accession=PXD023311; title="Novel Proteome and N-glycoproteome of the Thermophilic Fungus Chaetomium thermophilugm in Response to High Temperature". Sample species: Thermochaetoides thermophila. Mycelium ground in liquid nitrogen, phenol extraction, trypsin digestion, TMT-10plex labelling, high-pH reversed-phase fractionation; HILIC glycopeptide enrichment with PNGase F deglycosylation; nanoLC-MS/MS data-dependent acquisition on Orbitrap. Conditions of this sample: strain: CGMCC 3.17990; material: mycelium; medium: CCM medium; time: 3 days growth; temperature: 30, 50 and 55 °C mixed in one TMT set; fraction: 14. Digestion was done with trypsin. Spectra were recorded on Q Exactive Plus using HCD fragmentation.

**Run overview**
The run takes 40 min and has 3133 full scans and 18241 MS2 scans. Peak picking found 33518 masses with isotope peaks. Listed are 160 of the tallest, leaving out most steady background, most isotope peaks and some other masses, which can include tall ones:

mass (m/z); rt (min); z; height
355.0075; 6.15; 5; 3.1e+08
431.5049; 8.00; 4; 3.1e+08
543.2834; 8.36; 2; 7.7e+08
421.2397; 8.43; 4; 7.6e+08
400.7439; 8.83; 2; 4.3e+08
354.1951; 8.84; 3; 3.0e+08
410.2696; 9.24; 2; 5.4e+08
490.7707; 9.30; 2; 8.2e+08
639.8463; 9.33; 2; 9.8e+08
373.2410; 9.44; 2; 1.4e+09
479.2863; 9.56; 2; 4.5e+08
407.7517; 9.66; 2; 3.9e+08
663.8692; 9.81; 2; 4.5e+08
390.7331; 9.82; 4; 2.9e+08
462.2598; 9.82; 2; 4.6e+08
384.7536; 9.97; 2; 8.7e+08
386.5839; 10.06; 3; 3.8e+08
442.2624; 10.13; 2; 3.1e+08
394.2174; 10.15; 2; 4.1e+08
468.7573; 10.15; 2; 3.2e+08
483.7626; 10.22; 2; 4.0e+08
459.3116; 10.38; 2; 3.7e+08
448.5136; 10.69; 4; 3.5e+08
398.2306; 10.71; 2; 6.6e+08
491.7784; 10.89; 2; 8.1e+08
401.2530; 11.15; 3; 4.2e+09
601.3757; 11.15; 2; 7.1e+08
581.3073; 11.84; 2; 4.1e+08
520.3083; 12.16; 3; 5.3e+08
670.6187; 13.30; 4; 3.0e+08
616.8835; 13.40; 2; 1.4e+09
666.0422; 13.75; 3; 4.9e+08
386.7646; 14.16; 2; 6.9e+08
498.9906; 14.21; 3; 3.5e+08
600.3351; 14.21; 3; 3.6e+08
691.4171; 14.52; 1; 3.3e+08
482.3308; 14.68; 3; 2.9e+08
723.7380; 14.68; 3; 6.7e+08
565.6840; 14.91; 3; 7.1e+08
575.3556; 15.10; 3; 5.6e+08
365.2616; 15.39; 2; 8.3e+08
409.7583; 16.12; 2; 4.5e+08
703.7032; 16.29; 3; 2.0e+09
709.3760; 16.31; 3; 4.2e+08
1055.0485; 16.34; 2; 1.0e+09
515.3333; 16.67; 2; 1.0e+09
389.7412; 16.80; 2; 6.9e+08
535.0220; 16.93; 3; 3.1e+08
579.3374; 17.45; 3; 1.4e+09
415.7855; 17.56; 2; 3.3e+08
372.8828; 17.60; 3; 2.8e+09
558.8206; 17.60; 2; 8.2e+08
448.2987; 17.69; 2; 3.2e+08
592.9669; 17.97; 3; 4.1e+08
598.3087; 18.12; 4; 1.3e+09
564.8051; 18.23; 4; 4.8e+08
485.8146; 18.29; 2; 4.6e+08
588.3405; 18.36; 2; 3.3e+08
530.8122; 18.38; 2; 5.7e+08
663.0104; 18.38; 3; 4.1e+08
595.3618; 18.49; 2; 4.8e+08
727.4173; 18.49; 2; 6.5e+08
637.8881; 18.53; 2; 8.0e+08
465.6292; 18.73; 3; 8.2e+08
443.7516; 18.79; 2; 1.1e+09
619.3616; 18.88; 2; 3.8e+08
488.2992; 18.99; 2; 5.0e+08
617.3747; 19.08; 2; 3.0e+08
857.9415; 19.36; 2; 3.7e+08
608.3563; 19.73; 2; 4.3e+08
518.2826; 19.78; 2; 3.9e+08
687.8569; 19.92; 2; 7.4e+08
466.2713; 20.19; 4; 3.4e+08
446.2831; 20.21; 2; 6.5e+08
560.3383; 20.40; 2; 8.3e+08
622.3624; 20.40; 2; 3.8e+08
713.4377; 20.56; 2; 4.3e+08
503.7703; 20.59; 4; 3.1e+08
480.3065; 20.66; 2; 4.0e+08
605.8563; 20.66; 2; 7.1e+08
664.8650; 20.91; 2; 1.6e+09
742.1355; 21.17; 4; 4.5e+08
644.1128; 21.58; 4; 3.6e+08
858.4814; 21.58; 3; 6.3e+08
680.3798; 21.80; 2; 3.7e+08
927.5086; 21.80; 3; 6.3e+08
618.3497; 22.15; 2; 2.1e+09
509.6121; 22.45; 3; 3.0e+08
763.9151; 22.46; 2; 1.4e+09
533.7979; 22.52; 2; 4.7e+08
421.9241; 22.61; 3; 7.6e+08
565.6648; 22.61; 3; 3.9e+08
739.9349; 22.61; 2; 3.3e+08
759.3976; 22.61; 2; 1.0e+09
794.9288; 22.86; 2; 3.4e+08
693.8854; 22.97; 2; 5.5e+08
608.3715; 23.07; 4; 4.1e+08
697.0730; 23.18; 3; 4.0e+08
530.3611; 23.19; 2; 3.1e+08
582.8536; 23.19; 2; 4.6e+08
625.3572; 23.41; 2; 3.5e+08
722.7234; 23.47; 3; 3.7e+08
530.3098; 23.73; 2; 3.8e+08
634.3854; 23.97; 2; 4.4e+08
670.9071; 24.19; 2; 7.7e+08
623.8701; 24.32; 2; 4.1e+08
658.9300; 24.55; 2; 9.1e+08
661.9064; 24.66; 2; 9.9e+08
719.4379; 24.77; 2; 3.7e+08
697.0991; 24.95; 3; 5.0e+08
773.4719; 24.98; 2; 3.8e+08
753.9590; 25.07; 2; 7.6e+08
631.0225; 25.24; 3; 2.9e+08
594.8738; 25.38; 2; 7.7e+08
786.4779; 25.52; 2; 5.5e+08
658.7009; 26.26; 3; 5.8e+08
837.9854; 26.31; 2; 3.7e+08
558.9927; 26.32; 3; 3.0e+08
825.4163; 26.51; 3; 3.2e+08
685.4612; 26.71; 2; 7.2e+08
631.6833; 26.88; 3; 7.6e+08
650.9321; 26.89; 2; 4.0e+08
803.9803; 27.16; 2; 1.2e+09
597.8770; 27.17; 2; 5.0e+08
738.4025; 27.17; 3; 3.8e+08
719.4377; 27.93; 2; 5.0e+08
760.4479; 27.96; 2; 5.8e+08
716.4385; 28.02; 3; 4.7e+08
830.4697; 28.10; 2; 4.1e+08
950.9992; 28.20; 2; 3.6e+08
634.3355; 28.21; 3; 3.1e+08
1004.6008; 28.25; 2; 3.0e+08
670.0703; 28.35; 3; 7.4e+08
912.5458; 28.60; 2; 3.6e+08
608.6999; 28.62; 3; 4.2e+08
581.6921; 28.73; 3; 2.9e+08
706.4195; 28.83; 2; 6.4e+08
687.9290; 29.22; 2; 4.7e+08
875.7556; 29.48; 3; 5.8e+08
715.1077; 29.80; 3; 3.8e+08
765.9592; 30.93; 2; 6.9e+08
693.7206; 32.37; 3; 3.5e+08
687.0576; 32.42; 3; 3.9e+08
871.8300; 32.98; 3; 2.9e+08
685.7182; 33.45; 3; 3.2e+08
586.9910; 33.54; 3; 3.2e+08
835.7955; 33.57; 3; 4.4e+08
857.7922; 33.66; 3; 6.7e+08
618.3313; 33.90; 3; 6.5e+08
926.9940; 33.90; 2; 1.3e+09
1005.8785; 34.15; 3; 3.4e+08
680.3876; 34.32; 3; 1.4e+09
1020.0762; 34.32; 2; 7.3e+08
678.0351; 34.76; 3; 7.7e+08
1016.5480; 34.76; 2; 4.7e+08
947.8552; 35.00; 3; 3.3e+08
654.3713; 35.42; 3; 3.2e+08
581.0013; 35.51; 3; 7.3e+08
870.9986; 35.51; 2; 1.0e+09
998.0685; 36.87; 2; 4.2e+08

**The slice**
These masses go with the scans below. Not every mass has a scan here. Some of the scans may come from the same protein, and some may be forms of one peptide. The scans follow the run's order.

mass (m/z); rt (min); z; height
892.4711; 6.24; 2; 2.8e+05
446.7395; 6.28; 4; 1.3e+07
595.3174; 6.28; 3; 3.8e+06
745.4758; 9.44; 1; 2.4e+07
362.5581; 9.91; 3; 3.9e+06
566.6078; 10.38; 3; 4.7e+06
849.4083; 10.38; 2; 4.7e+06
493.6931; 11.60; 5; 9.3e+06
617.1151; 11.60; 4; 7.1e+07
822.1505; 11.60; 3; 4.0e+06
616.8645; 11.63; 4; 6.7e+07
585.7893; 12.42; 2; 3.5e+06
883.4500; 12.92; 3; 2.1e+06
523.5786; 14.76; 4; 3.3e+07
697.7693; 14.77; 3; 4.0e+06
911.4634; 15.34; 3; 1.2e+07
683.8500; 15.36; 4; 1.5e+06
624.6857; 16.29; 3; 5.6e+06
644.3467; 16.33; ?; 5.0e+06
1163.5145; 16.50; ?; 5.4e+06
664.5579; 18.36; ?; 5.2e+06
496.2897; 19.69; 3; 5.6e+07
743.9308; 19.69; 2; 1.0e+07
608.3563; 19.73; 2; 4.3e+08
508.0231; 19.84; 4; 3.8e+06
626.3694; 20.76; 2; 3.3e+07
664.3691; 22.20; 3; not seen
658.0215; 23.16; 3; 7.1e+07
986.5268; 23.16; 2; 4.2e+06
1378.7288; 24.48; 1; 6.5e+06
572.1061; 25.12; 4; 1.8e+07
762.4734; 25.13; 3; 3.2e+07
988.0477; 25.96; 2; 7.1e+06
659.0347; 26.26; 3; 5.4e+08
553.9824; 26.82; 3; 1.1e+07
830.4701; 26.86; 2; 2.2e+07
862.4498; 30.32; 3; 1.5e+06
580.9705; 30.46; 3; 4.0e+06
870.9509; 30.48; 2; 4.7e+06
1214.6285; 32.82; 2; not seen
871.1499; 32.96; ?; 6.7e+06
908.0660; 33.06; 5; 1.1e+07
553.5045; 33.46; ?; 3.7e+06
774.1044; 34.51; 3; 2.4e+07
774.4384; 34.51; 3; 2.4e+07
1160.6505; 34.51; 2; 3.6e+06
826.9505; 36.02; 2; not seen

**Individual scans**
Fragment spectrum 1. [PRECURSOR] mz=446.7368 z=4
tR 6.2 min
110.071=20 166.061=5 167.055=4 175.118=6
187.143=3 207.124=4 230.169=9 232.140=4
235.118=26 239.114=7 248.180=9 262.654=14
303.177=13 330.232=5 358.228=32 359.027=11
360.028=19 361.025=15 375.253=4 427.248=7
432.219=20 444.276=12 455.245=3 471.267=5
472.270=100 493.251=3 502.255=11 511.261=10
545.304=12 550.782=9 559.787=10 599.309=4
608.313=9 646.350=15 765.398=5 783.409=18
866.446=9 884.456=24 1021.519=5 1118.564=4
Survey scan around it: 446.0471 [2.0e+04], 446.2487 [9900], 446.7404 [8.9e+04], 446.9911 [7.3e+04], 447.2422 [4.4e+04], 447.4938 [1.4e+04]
Interpretation: (tmt)-QNPPPHTHTLEAGR
Chance of being right: 90%
Not ruled out: nothing close
Assigned peaks:
immonium H 110.071
y1 175.118
PH-CO internal 207.124
tag ion 230.169
y2 232.140
PH internal 235.118
HT internal 239.114
y3 303.177
a1 330.232
b1 358.228
y4 432.219
a2 444.276
b2-NH3 455.245
b2 472.270
y9-H2O^2 502.255
y9^2 511.261
y5 545.304
y10-H2O^2 550.782
y10^2 559.787
y11-H2O^2 599.309
y11^2 608.313
y6 646.350
y7-H2O 765.398
y7 783.409
y8-H2O 866.446
y8 884.456
y9 1021.519
y10 1118.564

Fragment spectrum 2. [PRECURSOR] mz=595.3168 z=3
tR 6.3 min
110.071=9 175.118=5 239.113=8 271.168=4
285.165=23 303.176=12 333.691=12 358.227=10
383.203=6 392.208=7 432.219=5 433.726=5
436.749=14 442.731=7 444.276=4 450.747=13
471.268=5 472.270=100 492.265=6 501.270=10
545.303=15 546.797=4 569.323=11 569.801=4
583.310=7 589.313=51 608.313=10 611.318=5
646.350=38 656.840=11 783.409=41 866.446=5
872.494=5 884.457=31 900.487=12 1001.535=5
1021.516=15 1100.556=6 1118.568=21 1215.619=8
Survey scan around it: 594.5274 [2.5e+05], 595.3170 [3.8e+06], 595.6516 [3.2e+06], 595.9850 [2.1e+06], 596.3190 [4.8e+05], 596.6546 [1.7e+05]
Same neutral mass as scan 1, at another charge and at about the same time. Recurring here: scan 1's y4, y5, y6, y7, y8, y9, y10 and y11^2.
Interpretation: (tmt)-QNPPPHTHTLEAGR
Chance of being right: 99%
Not ruled out: nothing close
Assigned peaks:
immonium H 110.071
y1 175.118
HT internal 239.113
y3-H2O 285.165
y3 303.176
b1 358.227
y7-H2O^2 383.203
y7^2 392.208
y4 432.219
y8-H2O^2 433.726
y8^2 442.731
a2 444.276
b6^2 450.747
b2 472.270
b7-H2O^2 492.265
b7^2 501.270
y5 545.303
b3 569.323
b8^2 569.801
precursor-H2O^3 589.313
y11^2 608.313
b9-H2O^2 611.318
y6 646.350
y12^2 656.840
y7 783.409
y8-H2O 866.446
a6 872.494
y8 884.457
b6 900.487
b7 1001.535
y9 1021.516
y10-H2O 1100.556
y10 1118.568
y11 1215.619

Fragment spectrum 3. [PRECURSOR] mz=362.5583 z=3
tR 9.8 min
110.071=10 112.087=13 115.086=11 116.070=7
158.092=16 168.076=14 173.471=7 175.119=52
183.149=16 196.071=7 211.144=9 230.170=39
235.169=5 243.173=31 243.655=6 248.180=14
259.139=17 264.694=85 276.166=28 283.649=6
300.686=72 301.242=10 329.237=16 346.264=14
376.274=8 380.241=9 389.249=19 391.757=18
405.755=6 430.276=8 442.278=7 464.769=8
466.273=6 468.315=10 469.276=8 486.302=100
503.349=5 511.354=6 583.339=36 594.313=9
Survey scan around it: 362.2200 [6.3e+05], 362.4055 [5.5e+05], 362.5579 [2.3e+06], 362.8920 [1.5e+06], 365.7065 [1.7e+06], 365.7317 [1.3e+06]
Interpretation: (tmt)-VRDPITR
Chance of being right: 99%
Not ruled out: nothing close
Assigned peaks:
immonium R-NH3 112.087
y1-NH3 158.092
y1 175.119
PI-CO internal 183.149
PI internal 211.144
tag ion 230.170
b2^2 243.173
y4^2 243.655
y2-NH3 259.139
y2 276.166
b3^2 300.686
a1 301.242
b1 329.237
y3 389.249
b5^2 405.755
b2-NH3 468.315
y4-NH3 469.276
y4 486.302
b3-NH3 583.339

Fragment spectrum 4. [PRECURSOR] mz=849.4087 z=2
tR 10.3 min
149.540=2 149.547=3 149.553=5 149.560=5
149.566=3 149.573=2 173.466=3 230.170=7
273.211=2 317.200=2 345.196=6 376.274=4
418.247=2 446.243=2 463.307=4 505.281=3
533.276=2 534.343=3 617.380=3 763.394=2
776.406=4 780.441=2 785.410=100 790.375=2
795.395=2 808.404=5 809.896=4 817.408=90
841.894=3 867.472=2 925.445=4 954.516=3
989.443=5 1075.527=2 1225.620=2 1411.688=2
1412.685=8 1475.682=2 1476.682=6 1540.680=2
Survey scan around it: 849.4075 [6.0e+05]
Interpretation: (tmt)-DTSM(ox)SSYM(ox)ASK(tmt)
Chance of being right: 90%
Not ruled out: nothing close
Assigned peaks:
tag ion 230.170
a1 317.200
b1 345.196
y1 376.274
a2 418.247
b2 446.243
y2 463.307
a3 505.281
b3 533.276
y3 534.343
y4-CH4SO 617.380
y5-CH4SO 780.441
b6-CH4SO 790.375
precursor-CH4SO^2 817.408
y6-CH4SO 867.472

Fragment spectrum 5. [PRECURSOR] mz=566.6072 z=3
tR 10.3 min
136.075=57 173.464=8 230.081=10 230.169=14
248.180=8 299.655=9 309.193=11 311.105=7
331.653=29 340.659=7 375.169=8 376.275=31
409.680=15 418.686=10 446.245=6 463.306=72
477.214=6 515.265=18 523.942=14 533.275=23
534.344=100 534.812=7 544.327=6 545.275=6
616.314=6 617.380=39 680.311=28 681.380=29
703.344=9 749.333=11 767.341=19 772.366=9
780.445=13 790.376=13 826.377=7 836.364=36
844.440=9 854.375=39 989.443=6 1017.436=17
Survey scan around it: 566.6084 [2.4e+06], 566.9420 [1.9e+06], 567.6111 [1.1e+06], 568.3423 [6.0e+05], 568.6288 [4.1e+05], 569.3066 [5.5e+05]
The same neutral mass as scan 4, at another charge and at about the same time. Shared peaks include that scan's b2, b3, y1, y2 and y3.
Interpretation: (tmt)-DTSM(ox)SSYM(ox)ASK(tmt)
Chance of being right: 99%
Not ruled out: nothing close
Assigned peaks:
immonium Y 136.075
tag ion 230.169
YM(ox) internal 311.105
y1 376.275
b2 446.245
y2 463.306
b3-H2O 515.265
b3 533.275
y3 534.344
precursor-CH4SO^3 545.275
b4-CH4SO 616.314
y4-CH4SO 617.380
b4 680.311
y4 681.380
b5-CH4SO 703.344
b5-H2O 749.333
b5 767.341
y5-CH4SO 780.445
b6-CH4SO 790.376
a6 826.377
b6-H2O 836.364
y5 844.440
b6 854.375
a7 989.443
b7 1017.436

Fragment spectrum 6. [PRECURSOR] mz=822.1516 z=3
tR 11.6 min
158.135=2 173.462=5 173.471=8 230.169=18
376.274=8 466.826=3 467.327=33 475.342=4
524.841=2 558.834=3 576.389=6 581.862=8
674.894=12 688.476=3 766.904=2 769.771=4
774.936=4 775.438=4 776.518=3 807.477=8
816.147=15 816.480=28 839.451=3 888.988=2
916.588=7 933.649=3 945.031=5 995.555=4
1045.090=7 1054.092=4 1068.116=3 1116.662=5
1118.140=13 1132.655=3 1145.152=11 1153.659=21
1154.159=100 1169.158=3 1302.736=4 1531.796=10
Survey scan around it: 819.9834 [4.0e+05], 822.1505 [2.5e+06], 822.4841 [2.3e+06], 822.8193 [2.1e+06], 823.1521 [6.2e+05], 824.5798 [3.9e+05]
Interpretation: (tmt)-TK(tmt)VEAEGENDK(tmt)TVK(tmt)
Chance of being right: 99%
Not ruled out: nothing close
Assigned peaks:
tag ion 230.169
y1 376.274
y4^2 467.327
y2 475.342
y5^2 524.841
b6^2 558.834
y3 576.389
y6^2 581.862
y8^2 674.894
b2 688.476
y10^2 774.936
y10^2 13C 775.438
precursor-H2O^3 816.147
precursor-NH3^3 816.480
y11^2 839.451
y12^2 888.988
b4 916.588
y4 933.649
b11^2 945.031
b12^2 995.555
b13^2 1045.090
b6 1116.662
b8 1302.736
b10 1531.796

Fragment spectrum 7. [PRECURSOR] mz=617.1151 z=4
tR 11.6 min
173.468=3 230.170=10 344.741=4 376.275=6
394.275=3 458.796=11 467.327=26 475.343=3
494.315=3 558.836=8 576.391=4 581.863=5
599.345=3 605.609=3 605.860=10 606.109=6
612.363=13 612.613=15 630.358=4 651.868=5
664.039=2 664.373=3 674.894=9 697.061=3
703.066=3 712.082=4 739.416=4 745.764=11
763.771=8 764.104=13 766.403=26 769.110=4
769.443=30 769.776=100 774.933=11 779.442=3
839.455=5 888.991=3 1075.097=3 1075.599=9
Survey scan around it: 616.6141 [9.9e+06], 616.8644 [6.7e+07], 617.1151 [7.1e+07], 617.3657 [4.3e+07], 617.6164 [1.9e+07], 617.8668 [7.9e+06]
Interpretation: (tmt)-TK(tmt)VEAEGENDK(tmt)TVK(tmt) picked at isotope +1
Chance of being right: 99%
Not ruled out: nothing close
Assigned peaks:
tag ion 230.170
b2^2 344.741
y1 376.275
b3^2 394.275
b4^2 458.796
y4^2 467.327
y2 475.343
b5^2 494.315
b6^2 558.836
y3 576.391
y6^2 581.863
precursor-H2O^4 612.363
precursor-NH3^4 612.613
b11^3 630.358
b8^2 651.868
b12^3 664.039
b12^3 13C 664.373
y8^2 674.894
b13^3 697.061
y13^3 712.082
y9^2 739.416
b10^2 766.403
y10^2 774.933
y11^2 839.455
y12^2 888.991

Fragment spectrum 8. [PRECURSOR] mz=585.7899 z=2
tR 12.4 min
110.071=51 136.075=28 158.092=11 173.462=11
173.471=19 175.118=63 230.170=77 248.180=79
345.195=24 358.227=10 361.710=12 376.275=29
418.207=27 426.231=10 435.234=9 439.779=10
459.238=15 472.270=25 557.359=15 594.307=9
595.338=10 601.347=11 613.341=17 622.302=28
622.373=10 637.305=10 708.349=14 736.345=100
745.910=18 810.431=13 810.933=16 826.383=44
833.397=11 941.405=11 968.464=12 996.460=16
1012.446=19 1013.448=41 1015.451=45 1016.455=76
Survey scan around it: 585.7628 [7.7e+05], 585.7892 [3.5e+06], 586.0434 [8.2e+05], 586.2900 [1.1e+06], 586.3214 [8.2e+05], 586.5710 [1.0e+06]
Interpretation: (tmt)-DNYNPYR
Chance of being right: 99%
Not ruled out: nothing close
Assigned peaks:
immonium Y 136.075
y1-NH3 158.092
y1 175.118
tag ion 230.170
b1 345.195
y3-NH3 418.207
y3 435.234
b2 459.238
a3 594.307
b3 622.302
a4 708.349
b4 736.345
y6 826.383
b5 833.397
a6 968.464
b6 996.460

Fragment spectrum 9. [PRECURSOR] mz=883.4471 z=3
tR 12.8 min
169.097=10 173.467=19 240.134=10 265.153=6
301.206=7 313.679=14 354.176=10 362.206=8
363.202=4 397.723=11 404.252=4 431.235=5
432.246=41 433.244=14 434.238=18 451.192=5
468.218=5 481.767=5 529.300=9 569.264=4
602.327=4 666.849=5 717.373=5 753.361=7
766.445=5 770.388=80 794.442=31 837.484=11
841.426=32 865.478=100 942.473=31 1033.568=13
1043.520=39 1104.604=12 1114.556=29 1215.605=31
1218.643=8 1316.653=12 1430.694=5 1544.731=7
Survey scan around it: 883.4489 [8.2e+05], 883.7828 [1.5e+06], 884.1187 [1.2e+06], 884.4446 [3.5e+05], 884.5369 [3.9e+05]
Interpretation: (tmt)-AMPPPAAPAANNTTATTAPNQANAR
Chance of being right: 99%
Not ruled out: nothing close
Assigned peaks:
PA internal 169.097
PAA internal 240.134
b1 301.206
PAAN internal 354.176
PPPA internal 363.202
a2 404.252
y4 431.235
b2 432.246
PPPAA internal 434.238
PAANN internal 468.218
b3 529.300
PAANNT internal 569.264
y7-NH3 753.361
a6 766.445
y7 770.388
b6 794.442
a7 837.484
y8 841.426
b7 865.478
y9 942.473
b9 1033.568
y10 1043.520
b10 1104.604
y11 1114.556
y12 1215.605
b11 1218.643
y13 1316.653
y14 1430.694
y15 1544.731

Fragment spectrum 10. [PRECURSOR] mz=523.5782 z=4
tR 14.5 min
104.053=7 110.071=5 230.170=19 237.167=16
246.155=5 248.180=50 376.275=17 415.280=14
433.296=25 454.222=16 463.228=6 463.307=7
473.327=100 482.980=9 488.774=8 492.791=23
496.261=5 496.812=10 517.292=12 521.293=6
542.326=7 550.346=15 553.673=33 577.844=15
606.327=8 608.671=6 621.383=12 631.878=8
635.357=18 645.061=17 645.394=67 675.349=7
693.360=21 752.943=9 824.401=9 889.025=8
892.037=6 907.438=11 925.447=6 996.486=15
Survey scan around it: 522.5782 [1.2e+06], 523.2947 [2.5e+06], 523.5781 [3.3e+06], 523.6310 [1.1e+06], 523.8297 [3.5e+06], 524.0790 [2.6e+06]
Interpretation: (tmt)-K(tmt)IEYPK(tmt)PDGK(tmt)
Chance of being right: 99%
Not ruled out: nothing close
Assigned peaks:
tag ion 230.170
y1 376.275
b3^2 415.280
y2 433.296
b6^3 482.980
b4^2 496.812
y6^2 550.346
b8^3 553.673
y7^2 631.878
y9^2 752.943

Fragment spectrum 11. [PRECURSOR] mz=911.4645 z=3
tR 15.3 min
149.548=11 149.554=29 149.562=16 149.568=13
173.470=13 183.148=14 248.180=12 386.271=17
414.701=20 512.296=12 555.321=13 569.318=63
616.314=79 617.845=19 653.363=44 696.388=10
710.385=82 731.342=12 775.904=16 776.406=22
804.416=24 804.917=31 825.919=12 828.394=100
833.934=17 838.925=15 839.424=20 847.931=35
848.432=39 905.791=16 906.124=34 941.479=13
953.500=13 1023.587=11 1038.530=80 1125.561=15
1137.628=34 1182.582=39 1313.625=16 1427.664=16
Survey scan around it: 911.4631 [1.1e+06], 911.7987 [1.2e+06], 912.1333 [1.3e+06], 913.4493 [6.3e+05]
Interpretation: (tmt)-RPGQQLNNPANMGSPLPDGAGQQR
Chance of being right: 99%
Not ruled out: nothing close
Assigned peaks:
b1 386.271
y8^2 414.701
b7^2 512.296
b8^2 569.318
y6 616.314
b9^2 617.845
b10^2 653.363
b11^2 710.385
y7 731.342
b12^2 775.904
b12^2 13C 776.406
b13^2 804.416
b13^2 13C 804.917
y8 828.394
b14-H2O^2 838.925
b14-NH3^2 839.424
b14^2 847.931
b14^2 13C 848.432
precursor-NH3^3 905.791
precursor-NH3^3 13C 906.124
y9 941.479
b7 1023.587
y10 1038.530
y11 1125.561
b8 1137.628
y12 1182.582
y13 1313.625
y14 1427.664

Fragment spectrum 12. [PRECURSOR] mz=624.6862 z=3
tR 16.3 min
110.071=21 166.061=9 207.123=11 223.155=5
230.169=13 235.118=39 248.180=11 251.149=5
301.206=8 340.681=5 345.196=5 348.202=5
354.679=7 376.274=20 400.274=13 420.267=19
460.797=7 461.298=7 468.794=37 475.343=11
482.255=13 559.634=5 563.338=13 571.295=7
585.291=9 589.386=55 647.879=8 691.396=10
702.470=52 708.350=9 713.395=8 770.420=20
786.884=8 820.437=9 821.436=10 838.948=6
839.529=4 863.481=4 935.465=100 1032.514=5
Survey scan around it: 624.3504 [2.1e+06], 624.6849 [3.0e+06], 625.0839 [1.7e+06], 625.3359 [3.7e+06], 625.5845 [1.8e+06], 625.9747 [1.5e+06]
Interpretation: (tmt)-AVYQEDPHINVK(tmt) picked at isotope +1
Chance of being right: 99%
Not ruled out: nothing close
Assigned peaks:
immonium H 110.071
PH-CO internal 207.123
HI-CO internal 223.155
tag ion 230.169
PH internal 235.118
HI internal 251.149
b1 301.206
PHI internal 348.202
y1 376.274
b2 400.274
y5^2 420.267
y6^2 468.794
y2 475.343
b3 563.338
b8^2 585.291
y3 589.386
b4 691.396
y4 702.470
b5 820.437
b5 13C 821.436
y5 839.529
b6 935.465
b7 1032.514

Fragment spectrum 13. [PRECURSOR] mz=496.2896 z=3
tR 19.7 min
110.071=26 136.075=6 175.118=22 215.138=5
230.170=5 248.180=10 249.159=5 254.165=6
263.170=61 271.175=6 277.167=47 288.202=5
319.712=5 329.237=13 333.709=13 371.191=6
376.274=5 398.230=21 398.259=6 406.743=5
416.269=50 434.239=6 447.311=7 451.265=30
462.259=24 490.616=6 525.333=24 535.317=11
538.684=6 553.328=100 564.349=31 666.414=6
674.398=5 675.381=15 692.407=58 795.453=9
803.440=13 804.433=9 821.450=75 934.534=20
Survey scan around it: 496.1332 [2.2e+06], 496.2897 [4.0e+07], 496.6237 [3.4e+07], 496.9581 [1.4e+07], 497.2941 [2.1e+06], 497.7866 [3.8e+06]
Interpretation: (tmt)-VSHLEQIYIR
Chance of being right: 99%
Not ruled out: nothing close
Assigned peaks:
immonium H 110.071
immonium Y 136.075
y1 175.118
tag ion 230.170
y2-NH3 271.175
b3^2 277.167
y2 288.202
b1 329.237
b4^2 333.709
LEQ internal 371.191
b5^2 398.230
b2-H2O 398.259
b2 416.269
y3-NH3 434.239
y3 451.265
b6^2 462.259
precursor-NH3^3 490.616
a3 525.333
b3-H2O 535.317
b3 553.328
y4 564.349
b4 666.414
y5-NH3 675.381
y5 692.407
b5 795.453
y6-H2O 803.440
y6 821.450
y7 934.534

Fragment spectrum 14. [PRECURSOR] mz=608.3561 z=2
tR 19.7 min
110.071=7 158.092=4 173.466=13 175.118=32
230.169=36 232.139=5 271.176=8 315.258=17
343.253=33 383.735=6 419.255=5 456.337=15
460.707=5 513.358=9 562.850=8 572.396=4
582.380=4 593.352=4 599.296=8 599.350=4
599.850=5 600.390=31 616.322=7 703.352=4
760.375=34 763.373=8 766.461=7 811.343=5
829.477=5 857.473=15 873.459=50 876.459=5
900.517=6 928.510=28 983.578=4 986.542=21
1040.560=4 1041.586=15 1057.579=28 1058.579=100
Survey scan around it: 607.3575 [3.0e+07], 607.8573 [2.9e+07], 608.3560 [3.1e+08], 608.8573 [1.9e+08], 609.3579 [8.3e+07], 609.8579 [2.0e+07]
Interpretation: (tmt)-LIGSPC(cam)AIR
Chance of being right: 99%
Not ruled out: nothing close
Assigned peaks:
y1-NH3 158.092
y1 175.118
tag ion 230.169
y2-NH3 271.176
a1 315.258
b1 343.253
b2 456.337
b3 513.358
a4 572.396
b4-H2O 582.380
y5-NH3 599.296
precursor-H2O^2 599.350
precursor-H2O^2 13C 599.850
b4 600.390
y5 616.322
y6 703.352
y7 760.375
a6 829.477
b6 857.473
y8 873.459
a7 900.517
b7 928.510
b8 1041.586

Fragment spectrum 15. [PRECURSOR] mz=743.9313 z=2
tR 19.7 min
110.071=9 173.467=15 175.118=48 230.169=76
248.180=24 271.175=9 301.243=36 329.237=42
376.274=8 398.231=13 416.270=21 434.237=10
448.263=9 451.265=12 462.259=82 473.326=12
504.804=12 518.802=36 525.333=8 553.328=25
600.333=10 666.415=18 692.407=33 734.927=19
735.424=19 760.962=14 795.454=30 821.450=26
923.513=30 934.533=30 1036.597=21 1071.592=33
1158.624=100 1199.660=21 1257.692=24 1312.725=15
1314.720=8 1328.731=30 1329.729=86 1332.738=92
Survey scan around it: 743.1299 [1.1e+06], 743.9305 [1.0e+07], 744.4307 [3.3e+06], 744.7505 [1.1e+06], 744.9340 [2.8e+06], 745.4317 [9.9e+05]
Same neutral mass as scan 13, in a different charge state and at about the same time. Shared peaks include that scan's b5, b5^2, b6^2, y1, y3, y5, y6 and y7.
Interpretation: (tmt)-VSHLEQIYIR
Chance of being right: 99%
Not ruled out: nothing close
Assigned peaks:
immonium H 110.071
y1 175.118
tag ion 230.169
y2-NH3 271.175
a1 301.243
b1 329.237
b5^2 398.231
b2 416.270
y3-NH3 434.237
y3 451.265
b6^2 462.259
b7^2 518.802
a3 525.333
b3 553.328
b8^2 600.333
b4 666.415
y5 692.407
precursor-H2O^2 734.927
precursor-NH3^2 735.424
b5 795.454
y6 821.450
b6 923.513
y7 934.533
b7 1036.597
y8 1071.592
y9 1158.624
b8 1199.660

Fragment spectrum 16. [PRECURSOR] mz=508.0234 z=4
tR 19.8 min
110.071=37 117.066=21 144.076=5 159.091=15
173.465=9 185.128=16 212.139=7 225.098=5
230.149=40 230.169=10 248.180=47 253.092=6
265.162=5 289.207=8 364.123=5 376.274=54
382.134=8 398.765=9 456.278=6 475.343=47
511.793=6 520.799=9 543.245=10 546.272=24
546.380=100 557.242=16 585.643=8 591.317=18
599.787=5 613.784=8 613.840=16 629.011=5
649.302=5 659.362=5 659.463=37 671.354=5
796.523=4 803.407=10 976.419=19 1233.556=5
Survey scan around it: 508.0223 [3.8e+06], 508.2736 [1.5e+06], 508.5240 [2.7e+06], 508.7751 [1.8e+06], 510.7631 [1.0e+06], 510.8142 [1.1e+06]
Interpretation: (tmt)-SLSND(cam)WEDHLAVK(tmt)
Chance of being right: 60%
Not ruled out: nothing close
Assigned peaks:
immonium H 110.071
immonium W 159.091
LA internal 185.128
DH-CO internal 225.098
tag ion 230.169
DH internal 253.092
a1 289.207
EDH-H2O internal 364.123
y1 376.274
EDH internal 382.134
y5^2 398.765
y6^2 456.278
y2 475.343
y7-H2O^2 511.793
y7^2 520.799
y3 546.380
y8^2 613.840
y4 659.463
y5 796.523
b5 803.407
b8 1233.556

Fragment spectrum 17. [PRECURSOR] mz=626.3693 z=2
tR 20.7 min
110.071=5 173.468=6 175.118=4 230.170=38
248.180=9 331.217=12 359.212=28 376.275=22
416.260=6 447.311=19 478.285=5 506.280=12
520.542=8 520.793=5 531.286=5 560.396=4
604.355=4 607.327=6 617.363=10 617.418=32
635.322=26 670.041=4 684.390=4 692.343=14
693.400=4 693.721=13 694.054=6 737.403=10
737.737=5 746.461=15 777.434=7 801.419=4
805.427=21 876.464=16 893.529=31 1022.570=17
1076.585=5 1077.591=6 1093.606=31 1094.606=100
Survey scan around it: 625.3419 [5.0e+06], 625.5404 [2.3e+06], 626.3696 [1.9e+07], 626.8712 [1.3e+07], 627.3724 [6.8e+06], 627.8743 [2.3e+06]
Interpretation: (tmt)-EFEGLAK(tmt)
Chance of being right: 99%
Not ruled out: nothing close
Assigned peaks:
tag ion 230.170
a1 331.217
b1 359.212
y1 376.275
y2 447.311
a2 478.285
b2 506.280
y3 560.396
a3 607.327
precursor-H2O^2 617.363
y4 617.418
b3 635.322
b4 692.343
y5 746.461
a5 777.434
b5 805.427
b6 876.464
y6 893.529

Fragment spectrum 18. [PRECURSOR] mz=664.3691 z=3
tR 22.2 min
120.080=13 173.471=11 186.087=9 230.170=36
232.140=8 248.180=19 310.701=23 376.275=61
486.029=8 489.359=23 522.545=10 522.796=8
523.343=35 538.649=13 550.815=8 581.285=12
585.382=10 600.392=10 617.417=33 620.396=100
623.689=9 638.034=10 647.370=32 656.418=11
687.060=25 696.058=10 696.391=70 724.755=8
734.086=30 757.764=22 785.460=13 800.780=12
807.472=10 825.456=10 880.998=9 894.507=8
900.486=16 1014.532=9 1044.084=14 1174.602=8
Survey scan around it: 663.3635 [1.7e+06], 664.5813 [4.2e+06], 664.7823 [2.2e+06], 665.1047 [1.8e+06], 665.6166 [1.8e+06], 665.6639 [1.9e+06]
Interpretation: (tmt)-LIEAEDNM(ox)NVQLK(tmt)
Chance of being right: 99%
Not ruled out: nothing close
Assigned peaks:
tag ion 230.170
y1 376.275
y2 489.359
b3 585.382
y3-NH3 600.392
y3 617.417
b4 656.418
b5 785.460
b6 900.486
b7 1014.532

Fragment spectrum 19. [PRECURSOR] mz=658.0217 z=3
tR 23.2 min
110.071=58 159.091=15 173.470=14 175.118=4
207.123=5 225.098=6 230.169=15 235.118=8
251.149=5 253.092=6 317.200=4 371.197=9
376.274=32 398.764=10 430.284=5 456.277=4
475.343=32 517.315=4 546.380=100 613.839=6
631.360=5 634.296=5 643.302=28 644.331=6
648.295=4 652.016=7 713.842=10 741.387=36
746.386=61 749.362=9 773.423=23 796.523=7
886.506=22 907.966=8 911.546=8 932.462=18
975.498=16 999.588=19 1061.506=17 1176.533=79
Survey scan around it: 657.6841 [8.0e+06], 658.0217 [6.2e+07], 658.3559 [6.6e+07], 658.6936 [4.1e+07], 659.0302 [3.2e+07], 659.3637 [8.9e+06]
Interpretation: (tmt)-SLSNDWEDHLAVK(tmt)
Chance of being right: 99%
Not ruled out: nothing close
Assigned peaks:
immonium H 110.071
immonium W 159.091
DH-CO internal 225.098
tag ion 230.169
HL internal 251.149
DH internal 253.092
b1 317.200
y1 376.274
y5^2 398.764
b2 430.284
y6^2 456.277
y2 475.343
b3 517.315
y3 546.380
y8^2 613.839
b4 631.360
b9-H2O^2 648.295
precursor-H2O^3 652.016
b10^2 713.842
b5 746.386
b11^2 749.362
y5 796.523
y6 911.546
b6 932.462
b7 1061.506
b8 1176.533
Apparently also in the isolation window: (tmt)-ELATEILPHPPTGVDR, charge 3, m/z 658.70; its peaks: y1 175.118, y6 644.331, y7 741.387, b5 773.423, b6 886.506, y9 975.498, b7 999.588

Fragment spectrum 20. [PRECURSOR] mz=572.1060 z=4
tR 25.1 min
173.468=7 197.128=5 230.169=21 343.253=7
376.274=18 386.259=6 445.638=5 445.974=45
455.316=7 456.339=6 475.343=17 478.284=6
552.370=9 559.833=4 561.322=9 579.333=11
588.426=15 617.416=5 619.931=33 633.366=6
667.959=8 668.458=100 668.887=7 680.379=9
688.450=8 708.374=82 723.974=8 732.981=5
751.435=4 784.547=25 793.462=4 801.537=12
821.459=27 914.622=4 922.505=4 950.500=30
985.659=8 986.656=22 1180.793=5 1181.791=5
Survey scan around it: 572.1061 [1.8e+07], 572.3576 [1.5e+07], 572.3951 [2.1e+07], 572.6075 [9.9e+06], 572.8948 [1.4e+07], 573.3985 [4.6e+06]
Interpretation: (tmt)-TFTEIEPPK(tmt)PVIVK(tmt)
Chance of being right: 99%
Not ruled out: nothing close
Assigned peaks:
PV internal 197.128
tag ion 230.169
y1 376.274
y8^3 445.974
PK(tmt) internal 455.316
y2 475.343
b2 478.284
PPK(tmt) internal 552.370
b3-H2O 561.322
b3 579.333
y3 588.426
y7^2 619.931
y8^2 668.458
a4 680.379
b4 708.374
y9-H2O^2 723.974
y9^2 732.981
b9^2 751.435
y5 784.547
a5 793.462
b5 821.459
a6 922.505
b6 950.500

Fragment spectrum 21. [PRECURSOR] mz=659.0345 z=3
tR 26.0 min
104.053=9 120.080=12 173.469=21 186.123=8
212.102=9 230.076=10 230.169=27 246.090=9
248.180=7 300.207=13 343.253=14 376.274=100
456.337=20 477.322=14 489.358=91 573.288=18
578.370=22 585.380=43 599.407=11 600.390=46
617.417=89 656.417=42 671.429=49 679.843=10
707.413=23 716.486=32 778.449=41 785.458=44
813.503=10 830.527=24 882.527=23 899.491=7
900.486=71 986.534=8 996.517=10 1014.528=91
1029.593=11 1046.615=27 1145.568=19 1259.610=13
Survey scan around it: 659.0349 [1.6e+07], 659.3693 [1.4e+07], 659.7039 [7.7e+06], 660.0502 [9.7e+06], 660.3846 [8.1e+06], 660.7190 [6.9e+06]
Compared with scan 18, the neutral mass is about 16.00 Da lighter. Recurring here: that scan's b3, b4, b5, b6, b7, y1, y2 and y3.
Interpretation: (tmt)-LIEAEDNMNVQLK(tmt)
Chance of being right: 99%
Not ruled out: nothing close
Assigned peaks:
immonium M 104.053
DN internal 230.076
tag ion 230.169
NM internal 246.090
b1 343.253
y1 376.274
b2 456.337
y2 489.358
b3 585.380
y3-H2O 599.407
y3-NH3 600.390
y3 617.417
b4 656.417
y4 716.486
b5 785.458
y5-NH3 813.503
y5 830.527
b6 900.486
a7 986.534
b7-H2O 996.517
b7 1014.528
b8 1145.568
b9 1259.610

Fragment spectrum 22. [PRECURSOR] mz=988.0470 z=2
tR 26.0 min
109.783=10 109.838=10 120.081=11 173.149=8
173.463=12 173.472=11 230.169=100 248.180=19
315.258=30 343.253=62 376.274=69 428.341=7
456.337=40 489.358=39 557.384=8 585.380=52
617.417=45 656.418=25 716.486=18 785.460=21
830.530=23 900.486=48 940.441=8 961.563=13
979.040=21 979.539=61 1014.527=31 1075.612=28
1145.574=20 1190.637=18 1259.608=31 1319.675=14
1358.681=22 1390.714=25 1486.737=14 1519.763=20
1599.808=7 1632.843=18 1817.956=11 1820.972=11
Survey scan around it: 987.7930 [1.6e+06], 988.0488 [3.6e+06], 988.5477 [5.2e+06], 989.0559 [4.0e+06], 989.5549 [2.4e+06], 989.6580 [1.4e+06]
Same neutral mass as scan 21, in a different charge state and at about the same time. Recurring here: scan 21's b7, b8, b9, y1, y2, y3, y4 and y5.
Interpretation: (tmt)-LIEAEDNMNVQLK(tmt)
Chance of being right: 99%
Not ruled out: nothing close
Assigned peaks:
tag ion 230.169
a1 315.258
b1 343.253
y1 376.274
a2 428.341
b2 456.337
y2 489.358
a3 557.384
b3 585.380
y3 617.417
b4 656.418
y4 716.486
b5 785.460
y5 830.530
b6 900.486
y6 961.563
precursor-H2O^2 979.040
precursor-NH3^2 979.539
b7 1014.527
y7 1075.612
b8 1145.574
y8 1190.637
b9 1259.608
y9 1319.675
b10 1358.681
y10 1390.714
b11 1486.737
y11 1519.763
b12 1599.808
y12 1632.843

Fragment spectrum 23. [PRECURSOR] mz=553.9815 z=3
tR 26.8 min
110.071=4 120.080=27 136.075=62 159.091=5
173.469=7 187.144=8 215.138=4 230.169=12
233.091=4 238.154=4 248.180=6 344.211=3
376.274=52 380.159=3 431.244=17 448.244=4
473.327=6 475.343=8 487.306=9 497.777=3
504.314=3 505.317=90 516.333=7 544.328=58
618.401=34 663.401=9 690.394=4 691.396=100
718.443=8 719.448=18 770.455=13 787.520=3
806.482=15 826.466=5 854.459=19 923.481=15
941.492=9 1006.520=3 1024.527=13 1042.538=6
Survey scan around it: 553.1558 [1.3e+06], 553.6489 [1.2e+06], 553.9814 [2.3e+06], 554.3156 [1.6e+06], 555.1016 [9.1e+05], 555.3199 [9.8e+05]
Interpretation: (tmt)-NSLFYSTLEK(tmt)
Chance of being right: 99%
Not ruled out: nothing close
Assigned peaks:
immonium F 120.080
immonium Y 136.075
TL-CO internal 187.144
TL internal 215.138
tag ion 230.169
b1 344.211
y1 376.274
b2 431.244
y2-H2O 487.306
y2 505.317
a3 516.333
b3 544.328
y3 618.401
a4 663.401
b4 691.396
y4 719.448
y5 806.482
a5 826.466
b5 854.459
b6-H2O 923.481
b6 941.492
b7-H2O 1024.527
b7 1042.538

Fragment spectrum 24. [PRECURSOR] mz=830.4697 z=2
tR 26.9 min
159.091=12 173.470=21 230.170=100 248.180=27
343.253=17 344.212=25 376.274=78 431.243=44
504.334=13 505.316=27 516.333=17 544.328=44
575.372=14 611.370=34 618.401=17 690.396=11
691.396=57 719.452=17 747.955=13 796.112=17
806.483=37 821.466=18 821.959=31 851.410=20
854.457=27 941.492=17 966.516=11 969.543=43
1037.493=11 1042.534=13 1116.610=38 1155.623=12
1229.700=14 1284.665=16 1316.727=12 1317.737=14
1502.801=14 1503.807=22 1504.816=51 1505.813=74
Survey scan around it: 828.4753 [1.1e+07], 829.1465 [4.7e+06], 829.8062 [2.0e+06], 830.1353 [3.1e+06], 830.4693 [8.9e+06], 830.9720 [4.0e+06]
The same neutral mass as scan 23, at another charge and at about the same time. The peaks in common include that scan's b5, b6, b7, y1, y2, y3, y4 and y5.
Interpretation: (tmt)-NSLFYSTLEK(tmt)
Chance of being right: 99%
Not ruled out: nothing close
Assigned peaks:
tag ion 230.170
b1 344.212
y1 376.274
b2 431.243
y2 505.316
a3 516.333
b3 544.328
y3 618.401
b4 691.396
y4 719.452
y5 806.483
precursor-H2O^2 821.466
precursor-NH3^2 821.959
b5 854.457
b6 941.492
y6 969.543
b7 1042.534
y7 1116.610
b8 1155.623
y8 1229.700
b9 1284.665
y9 1316.727
y9 13C 1317.737

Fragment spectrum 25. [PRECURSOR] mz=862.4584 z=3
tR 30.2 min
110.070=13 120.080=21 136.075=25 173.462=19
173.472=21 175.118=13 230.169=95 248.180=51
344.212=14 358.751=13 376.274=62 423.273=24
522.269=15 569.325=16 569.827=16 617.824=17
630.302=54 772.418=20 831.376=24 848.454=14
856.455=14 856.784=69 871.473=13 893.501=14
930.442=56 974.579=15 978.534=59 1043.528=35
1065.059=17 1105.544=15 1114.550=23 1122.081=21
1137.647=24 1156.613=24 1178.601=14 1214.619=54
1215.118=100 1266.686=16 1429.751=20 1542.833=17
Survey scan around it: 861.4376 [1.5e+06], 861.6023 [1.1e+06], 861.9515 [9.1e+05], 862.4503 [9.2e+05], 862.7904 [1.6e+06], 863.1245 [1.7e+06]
Interpretation: (tmt)-NNGDGGSVILYEYEEALRK(tmt)
Chance of being right: 99%
Not ruled out: nothing close
Assigned peaks:
immonium Y 136.075
tag ion 230.169
b1 344.212
y4^2 358.751
y1 376.274
y5^2 423.273
y7^2 569.325
y7^2 13C 569.827
b4 630.302
b7 831.376
precursor-H2O^3 856.455
precursor-NH3^3 856.784
b8 930.442
y6 974.579
y15^2 978.534
b9 1043.528
b18^2 1105.544
y7 1137.647
b10 1156.613
y8 1266.686
y9 1429.751
y10 1542.833

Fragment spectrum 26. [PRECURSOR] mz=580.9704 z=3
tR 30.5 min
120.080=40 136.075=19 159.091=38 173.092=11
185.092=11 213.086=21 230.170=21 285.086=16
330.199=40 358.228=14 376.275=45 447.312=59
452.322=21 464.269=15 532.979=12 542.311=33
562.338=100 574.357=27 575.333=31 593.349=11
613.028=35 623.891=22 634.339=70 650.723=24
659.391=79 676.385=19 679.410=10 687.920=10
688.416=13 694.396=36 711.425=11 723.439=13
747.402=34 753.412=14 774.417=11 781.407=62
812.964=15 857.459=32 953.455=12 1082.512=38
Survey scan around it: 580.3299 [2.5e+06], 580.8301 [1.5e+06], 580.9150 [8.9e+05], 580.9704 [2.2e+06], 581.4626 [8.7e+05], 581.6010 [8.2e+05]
Interpretation: (tmt)-QFEFWDPDAK(tmt)
Chance of being right: 99%
Not ruled out: nothing close
Assigned peaks:
immonium F 120.080
immonium W 159.091
DP-CO internal 185.092
DP internal 213.086
tag ion 230.170
y4^2 330.199
b1 358.228
y1 376.275
y2 447.312
y3 562.338
b3 634.339
y4 659.391
a4 753.412
y5 774.417
b4 781.407
b6 1082.512

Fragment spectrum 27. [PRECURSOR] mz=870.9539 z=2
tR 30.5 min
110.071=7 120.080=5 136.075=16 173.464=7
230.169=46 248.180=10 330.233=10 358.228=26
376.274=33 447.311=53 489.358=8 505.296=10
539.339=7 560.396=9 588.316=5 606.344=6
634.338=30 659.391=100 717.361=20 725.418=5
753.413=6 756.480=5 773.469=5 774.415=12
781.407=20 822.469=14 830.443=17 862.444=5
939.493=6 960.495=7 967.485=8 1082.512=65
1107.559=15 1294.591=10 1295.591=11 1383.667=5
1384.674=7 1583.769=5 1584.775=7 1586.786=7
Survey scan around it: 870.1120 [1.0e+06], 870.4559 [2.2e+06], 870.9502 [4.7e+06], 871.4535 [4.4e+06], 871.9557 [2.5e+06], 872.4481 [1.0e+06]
The same neutral mass as scan 26, in a different charge state and at about the same time. Shared peaks include scan 26's b1, b3, b4, b6, y1, y2, y4 and y5.
Interpretation: (tmt)-QFEFWDPDAK(tmt)
Chance of being right: 99%
Not ruled out: nothing close
Assigned peaks:
immonium F 120.080
tag ion 230.169
a1 330.233
b1 358.228
y1 376.274
y2 447.311
b2 505.296
a3 606.344
b3 634.338
y4 659.391
a4 753.413
y5 774.415
b4 781.407
precursor-NH3^2 862.444
a5 939.493
y6 960.495
b5 967.485
b6 1082.512
y7 1107.559
b8 1294.591
b8 13C 1295.591
y9 1383.667
y9 13C 1384.674

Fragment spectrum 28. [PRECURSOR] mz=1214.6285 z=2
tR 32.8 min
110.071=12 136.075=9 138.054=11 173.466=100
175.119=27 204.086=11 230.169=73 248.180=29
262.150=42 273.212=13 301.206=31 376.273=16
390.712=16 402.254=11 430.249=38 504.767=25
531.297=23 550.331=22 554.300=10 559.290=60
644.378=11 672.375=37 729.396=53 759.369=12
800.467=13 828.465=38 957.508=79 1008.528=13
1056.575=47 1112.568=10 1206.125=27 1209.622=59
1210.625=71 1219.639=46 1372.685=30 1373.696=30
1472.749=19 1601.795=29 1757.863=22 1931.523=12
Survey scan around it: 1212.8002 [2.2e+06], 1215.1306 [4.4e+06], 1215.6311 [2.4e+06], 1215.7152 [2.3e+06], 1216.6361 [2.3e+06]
Interpretation: (tmt)-AEELGVEVYPGFAASEVLYR
Chance of being right: 99%
Not ruled out: nothing close
Assigned peaks:
immonium Y 136.075
y1 175.119
tag ion 230.169
a1 273.212
b1 301.206
a2 402.254
b2 430.249
a3 531.297
y4 550.331
b3 559.290
a4 644.378
b4 672.375
b5 729.396
a6 800.467
b6 828.465
b7 957.508
b8 1056.575
y10 1112.568
precursor-NH3^2 1206.125
y11 1209.622
y11 13C 1210.625
b9 1219.639
y12 1372.685
y12 13C 1373.696

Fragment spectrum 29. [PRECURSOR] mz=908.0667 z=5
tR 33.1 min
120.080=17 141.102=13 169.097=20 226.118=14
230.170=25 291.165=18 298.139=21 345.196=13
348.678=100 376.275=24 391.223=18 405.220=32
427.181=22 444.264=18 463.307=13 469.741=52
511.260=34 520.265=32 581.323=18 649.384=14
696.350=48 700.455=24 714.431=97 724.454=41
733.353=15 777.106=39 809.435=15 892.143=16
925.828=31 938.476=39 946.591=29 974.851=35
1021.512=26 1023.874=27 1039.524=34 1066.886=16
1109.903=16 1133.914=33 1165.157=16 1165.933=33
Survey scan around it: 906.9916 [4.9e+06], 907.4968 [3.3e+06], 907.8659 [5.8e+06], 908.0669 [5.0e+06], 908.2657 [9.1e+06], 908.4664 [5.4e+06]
Interpretation: (tmt)-DVHDLETPAEEFFTTEDGEGK(tmt)WDLRPDAILWSK(tmt) picked at isotope +2
Chance of being right: 99%
Not ruled out: nothing close
Assigned peaks:
immonium F 120.080
PA-CO internal 141.102
PA internal 169.097
tag ion 230.170
b3^2 291.165
PAE internal 298.139
b1 345.196
b4^2 348.678
y1 376.275
b5^2 405.220
PAEE internal 427.181
b2 444.264
y2 463.307
b6^2 469.741
b7-H2O^2 511.260
b7^2 520.265
b3 581.323
y3 649.384
b4 696.350
y10^2 714.431
b11^2 733.353
y16^3 777.106
b5 809.435
y19^3 892.143
y20^3 925.828
b6 938.476
y6 946.591
y21^3 974.851
b7-H2O 1021.512
y22^3 1023.874
b7 1039.524
y23^3 1066.886
y24^3 1109.903
y16^2 1165.157
y26^3 1165.933

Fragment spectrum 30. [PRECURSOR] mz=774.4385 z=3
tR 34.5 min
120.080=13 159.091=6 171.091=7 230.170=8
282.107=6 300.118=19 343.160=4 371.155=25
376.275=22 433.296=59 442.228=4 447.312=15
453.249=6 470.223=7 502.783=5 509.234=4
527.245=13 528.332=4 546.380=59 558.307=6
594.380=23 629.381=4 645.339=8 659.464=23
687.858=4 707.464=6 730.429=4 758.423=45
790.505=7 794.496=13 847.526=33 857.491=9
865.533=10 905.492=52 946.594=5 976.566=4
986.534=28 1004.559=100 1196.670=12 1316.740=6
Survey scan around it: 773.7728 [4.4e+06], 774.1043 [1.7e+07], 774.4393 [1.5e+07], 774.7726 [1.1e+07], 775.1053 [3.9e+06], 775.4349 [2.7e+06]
Interpretation: (tmt)-VNDSIFVPSDAVGMIIGK(tmt) picked at isotope +1
Chance of being right: 99%
Not ruled out: nothing close
Assigned peaks:
immonium F 120.080
tag ion 230.170
PSD-H2O internal 282.107
PSD internal 300.118
DAVG internal 343.160
PSDA internal 371.155
y1 376.275
y2 433.296
PSDAV internal 470.223
PSDAVG internal 527.245
y3 546.380
b3 558.307
b4 645.339
y4 659.464
a5 730.429
b5 758.423
y5 790.505
y6 847.526
b6 905.492
y7 946.594
a7 976.566
b7 1004.559
y11 1316.740

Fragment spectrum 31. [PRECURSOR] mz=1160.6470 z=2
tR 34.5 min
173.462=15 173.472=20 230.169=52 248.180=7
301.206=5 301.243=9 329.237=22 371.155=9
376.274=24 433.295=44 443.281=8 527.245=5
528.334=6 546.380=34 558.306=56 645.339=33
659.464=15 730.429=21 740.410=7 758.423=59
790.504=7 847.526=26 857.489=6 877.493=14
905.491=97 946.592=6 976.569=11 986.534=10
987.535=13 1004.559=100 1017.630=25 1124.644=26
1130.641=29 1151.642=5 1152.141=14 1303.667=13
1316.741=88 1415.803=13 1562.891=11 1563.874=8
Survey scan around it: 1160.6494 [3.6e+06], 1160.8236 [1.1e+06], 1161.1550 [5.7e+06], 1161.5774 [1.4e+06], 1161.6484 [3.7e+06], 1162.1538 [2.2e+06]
Interpretation: (tmt)-VNDSIFVPSDAVGMIIGK(tmt)
Chance of being right: 99%
Not ruled out: nothing close
Assigned peaks:
tag ion 230.169
a1 301.243
b1 329.237
PSDA internal 371.155
y1 376.274
y2 433.295
b2 443.281
PSDAVG internal 527.245
y3 546.380
b3 558.306
b4 645.339
y4 659.464
a5 730.429
b5-H2O 740.410
b5 758.423
y5 790.504
y6 847.526
a6 877.493
b6 905.491
y7 946.592
a7 976.569
b7-NH3 987.535
b7 1004.559
y8 1017.630
precursor-H2O^2 1151.642
precursor-NH3^2 1152.141
b10 1303.667
y11 1316.741
y12 1415.803
y13 1562.891

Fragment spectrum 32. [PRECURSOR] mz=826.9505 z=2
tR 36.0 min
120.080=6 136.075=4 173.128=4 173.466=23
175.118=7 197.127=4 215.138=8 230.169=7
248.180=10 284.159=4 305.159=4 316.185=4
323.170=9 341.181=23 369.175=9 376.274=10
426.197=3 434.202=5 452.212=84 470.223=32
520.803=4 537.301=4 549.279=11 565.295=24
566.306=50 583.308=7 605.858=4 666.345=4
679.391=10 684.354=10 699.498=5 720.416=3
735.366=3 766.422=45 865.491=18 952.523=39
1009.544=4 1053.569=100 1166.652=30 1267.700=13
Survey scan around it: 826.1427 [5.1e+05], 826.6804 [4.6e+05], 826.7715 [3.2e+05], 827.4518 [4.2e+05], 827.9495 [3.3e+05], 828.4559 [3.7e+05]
Interpretation: no reliable match

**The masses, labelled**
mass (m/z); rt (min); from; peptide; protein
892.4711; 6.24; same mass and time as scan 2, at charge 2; (tmt)-QNPPPHTHTLEAGR; LisH domain-containing protein (G0S9V0)
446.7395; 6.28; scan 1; (tmt)-QNPPPHTHTLEAGR; LisH domain-containing protein (G0S9V0)
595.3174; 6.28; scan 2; (tmt)-QNPPPHTHTLEAGR; LisH domain-containing protein (G0S9V0)
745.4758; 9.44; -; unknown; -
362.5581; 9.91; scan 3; (tmt)-VRDPITR; Splicing factor 3a subunit 2-like protein (G0S6H7)
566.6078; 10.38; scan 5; (tmt)-DTSM(ox)SSYM(ox)ASK(tmt); Heat shock protein hsp90-like protein (G0SH15)
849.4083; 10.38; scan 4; (tmt)-DTSM(ox)SSYM(ox)ASK(tmt); Heat shock protein hsp90-like protein (G0SH15)
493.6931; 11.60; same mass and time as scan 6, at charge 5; (tmt)-TK(tmt)VEAEGENDK(tmt)TVK(tmt); Heat shock protein hsp90-like protein (G0SH15)
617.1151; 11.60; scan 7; (tmt)-TK(tmt)VEAEGENDK(tmt)TVK(tmt) picked at isotope +1; Heat shock protein hsp90-like protein (G0SH15)
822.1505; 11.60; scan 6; (tmt)-TK(tmt)VEAEGENDK(tmt)TVK(tmt); Heat shock protein hsp90-like protein (G0SH15)
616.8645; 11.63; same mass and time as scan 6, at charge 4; (tmt)-TK(tmt)VEAEGENDK(tmt)TVK(tmt); Heat shock protein hsp90-like protein (G0SH15)
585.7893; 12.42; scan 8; (tmt)-DNYNPYR; K Homology domain-containing protein (G0RYV2)
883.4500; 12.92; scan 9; (tmt)-AMPPPAAPAANNTTATTAPNQANAR; LisH domain-containing protein (G0S9V0)
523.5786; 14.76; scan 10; (tmt)-K(tmt)IEYPK(tmt)PDGK(tmt); Electron transfer flavoprotein-ubiquinone oxidoreductase (G0SAL7)
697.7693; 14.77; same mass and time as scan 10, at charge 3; (tmt)-K(tmt)IEYPK(tmt)PDGK(tmt); Electron transfer flavoprotein-ubiquinone oxidoreductase (G0SAL7)
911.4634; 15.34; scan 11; (tmt)-RPGQQLNNPANMGSPLPDGAGQQR; LisH domain-containing protein (G0S9V0)
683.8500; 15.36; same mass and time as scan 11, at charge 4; (tmt)-RPGQQLNNPANMGSPLPDGAGQQR; LisH domain-containing protein (G0S9V0)
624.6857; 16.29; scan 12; (tmt)-AVYQEDPHINVK(tmt) picked at isotope +1; LisH domain-containing protein (G0S9V0)
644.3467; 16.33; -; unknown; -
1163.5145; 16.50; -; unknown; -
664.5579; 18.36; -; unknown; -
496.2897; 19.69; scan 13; (tmt)-VSHLEQIYIR; Small nuclear ribonucleoprotein Sm D3 (G0SG70)
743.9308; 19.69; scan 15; (tmt)-VSHLEQIYIR; Small nuclear ribonucleoprotein Sm D3 (G0SG70)
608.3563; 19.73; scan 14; (tmt)-LIGSPC(cam)AIR; Heat shock protein hsp90-like protein (G0SH15)
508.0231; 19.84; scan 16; (tmt)-SLSND(cam)WEDHLAVK(tmt) (uncertain); Heat shock protein hsp90-like protein (G0SH15), if the peptide is right
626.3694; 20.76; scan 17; (tmt)-EFEGLAK(tmt); Heat shock protein hsp90-like protein (G0SH15)
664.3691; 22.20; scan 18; (tmt)-LIEAEDNM(ox)NVQLK(tmt); Small nuclear ribonucleoprotein Sm D3 (G0SG70)
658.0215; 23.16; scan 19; (tmt)-SLSNDWEDHLAVK(tmt); Heat shock protein hsp90-like protein (G0SH15)
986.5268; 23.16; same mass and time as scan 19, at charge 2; (tmt)-SLSNDWEDHLAVK(tmt); Heat shock protein hsp90-like protein (G0SH15)
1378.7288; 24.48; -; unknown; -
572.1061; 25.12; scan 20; (tmt)-TFTEIEPPK(tmt)PVIVK(tmt); Chromatin modification-related protein EAF6 (G0SCB7)
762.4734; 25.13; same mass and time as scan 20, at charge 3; (tmt)-TFTEIEPPK(tmt)PVIVK(tmt); Chromatin modification-related protein EAF6 (G0SCB7)
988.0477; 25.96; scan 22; (tmt)-LIEAEDNMNVQLK(tmt); Small nuclear ribonucleoprotein Sm D3 (G0SG70)
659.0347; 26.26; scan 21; (tmt)-LIEAEDNMNVQLK(tmt); Small nuclear ribonucleoprotein Sm D3 (G0SG70)
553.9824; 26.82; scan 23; (tmt)-NSLFYSTLEK(tmt); Chromatin modification-related protein EAF6 (G0SCB7)
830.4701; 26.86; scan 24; (tmt)-NSLFYSTLEK(tmt); Chromatin modification-related protein EAF6 (G0SCB7)
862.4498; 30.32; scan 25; (tmt)-NNGDGGSVILYEYEEALRK(tmt); Electron transfer flavoprotein-ubiquinone oxidoreductase (G0SAL7)
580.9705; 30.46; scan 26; (tmt)-QFEFWDPDAK(tmt); Splicing factor 3a subunit 2-like protein (G0S6H7)
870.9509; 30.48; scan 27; (tmt)-QFEFWDPDAK(tmt); Splicing factor 3a subunit 2-like protein (G0S6H7)
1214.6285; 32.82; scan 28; (tmt)-AEELGVEVYPGFAASEVLYR; Electron transfer flavoprotein-ubiquinone oxidoreductase (G0SAL7)
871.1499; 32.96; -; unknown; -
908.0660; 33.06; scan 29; (tmt)-DVHDLETPAEEFFTTEDGEGK(tmt)WDLRPDAILWSK(tmt) picked at isotope +2; Chromatin modification-related protein EAF6 (G0SCB7)
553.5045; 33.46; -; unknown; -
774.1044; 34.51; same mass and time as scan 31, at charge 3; (tmt)-VNDSIFVPSDAVGMIIGK(tmt); K Homology domain-containing protein (G0RYV2)
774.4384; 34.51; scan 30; (tmt)-VNDSIFVPSDAVGMIIGK(tmt) picked at isotope +1; K Homology domain-containing protein (G0RYV2)
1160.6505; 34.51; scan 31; (tmt)-VNDSIFVPSDAVGMIIGK(tmt); K Homology domain-containing protein (G0RYV2)
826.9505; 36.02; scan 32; unknown; -

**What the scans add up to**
- Scans 1, 2, 9, 11 and 12: 4 peptides of LisH domain-containing protein (CTHT_0047260, G0S9V0, Chaetomium thermophilum). These scans cover residues 40-53, 75-86, 502-525 and 627-651 of its 849 residues.
- Scans 3, 26 and 27: 2 peptides of Splicing factor 3a subunit 2-like protein (CTHT_0034960, G0S6H7, Chaetomium thermophilum). These scans cover residues 139-145 and 212-221 of its 247 residues.
- Scans 4, 5, 6, 7, 14, 17 and 19: 5 peptides of Heat shock protein hsp90-like protein (CTHT_0068330, G0SH15, Chaetomium thermophilum). These scans cover residues 296-308, 547-553, 572-580, 601-611 and 628-641 of its 709 residues. Scan 16 may belong here too.
- Scans 8, 30 and 31: 2 peptides of K Homology domain-containing protein (CTHT_0000680, G0RYV2, Chaetomium thermophilum). These scans cover residues 148-154 and 389-406 of its 553 residues.
- Scans 10, 25 and 28: 3 peptides of Electron transfer flavoprotein-ubiquinone oxidoreductase (CTHT_0042730, G0SAL7, Chaetomium thermophilum). These scans cover residues 217-236, 448-466 and 529-538 of its 643 residues.
- Scans 13, 15, 18, 21 and 22: 2 peptides of Small nuclear ribonucleoprotein Sm D3 (CTHT_0065260, G0SG70, Chaetomium thermophilum). These scans cover residues 34-46 and 57-66 of its 114 residues.
- Scans 20, 23, 24 and 29: 3 peptides of Chromatin modification-related protein EAF6 (CTHT_0056650, G0SCB7, Chaetomium thermophilum). These scans cover residues 371-380, 449-462 and 504-536 of its 908 residues.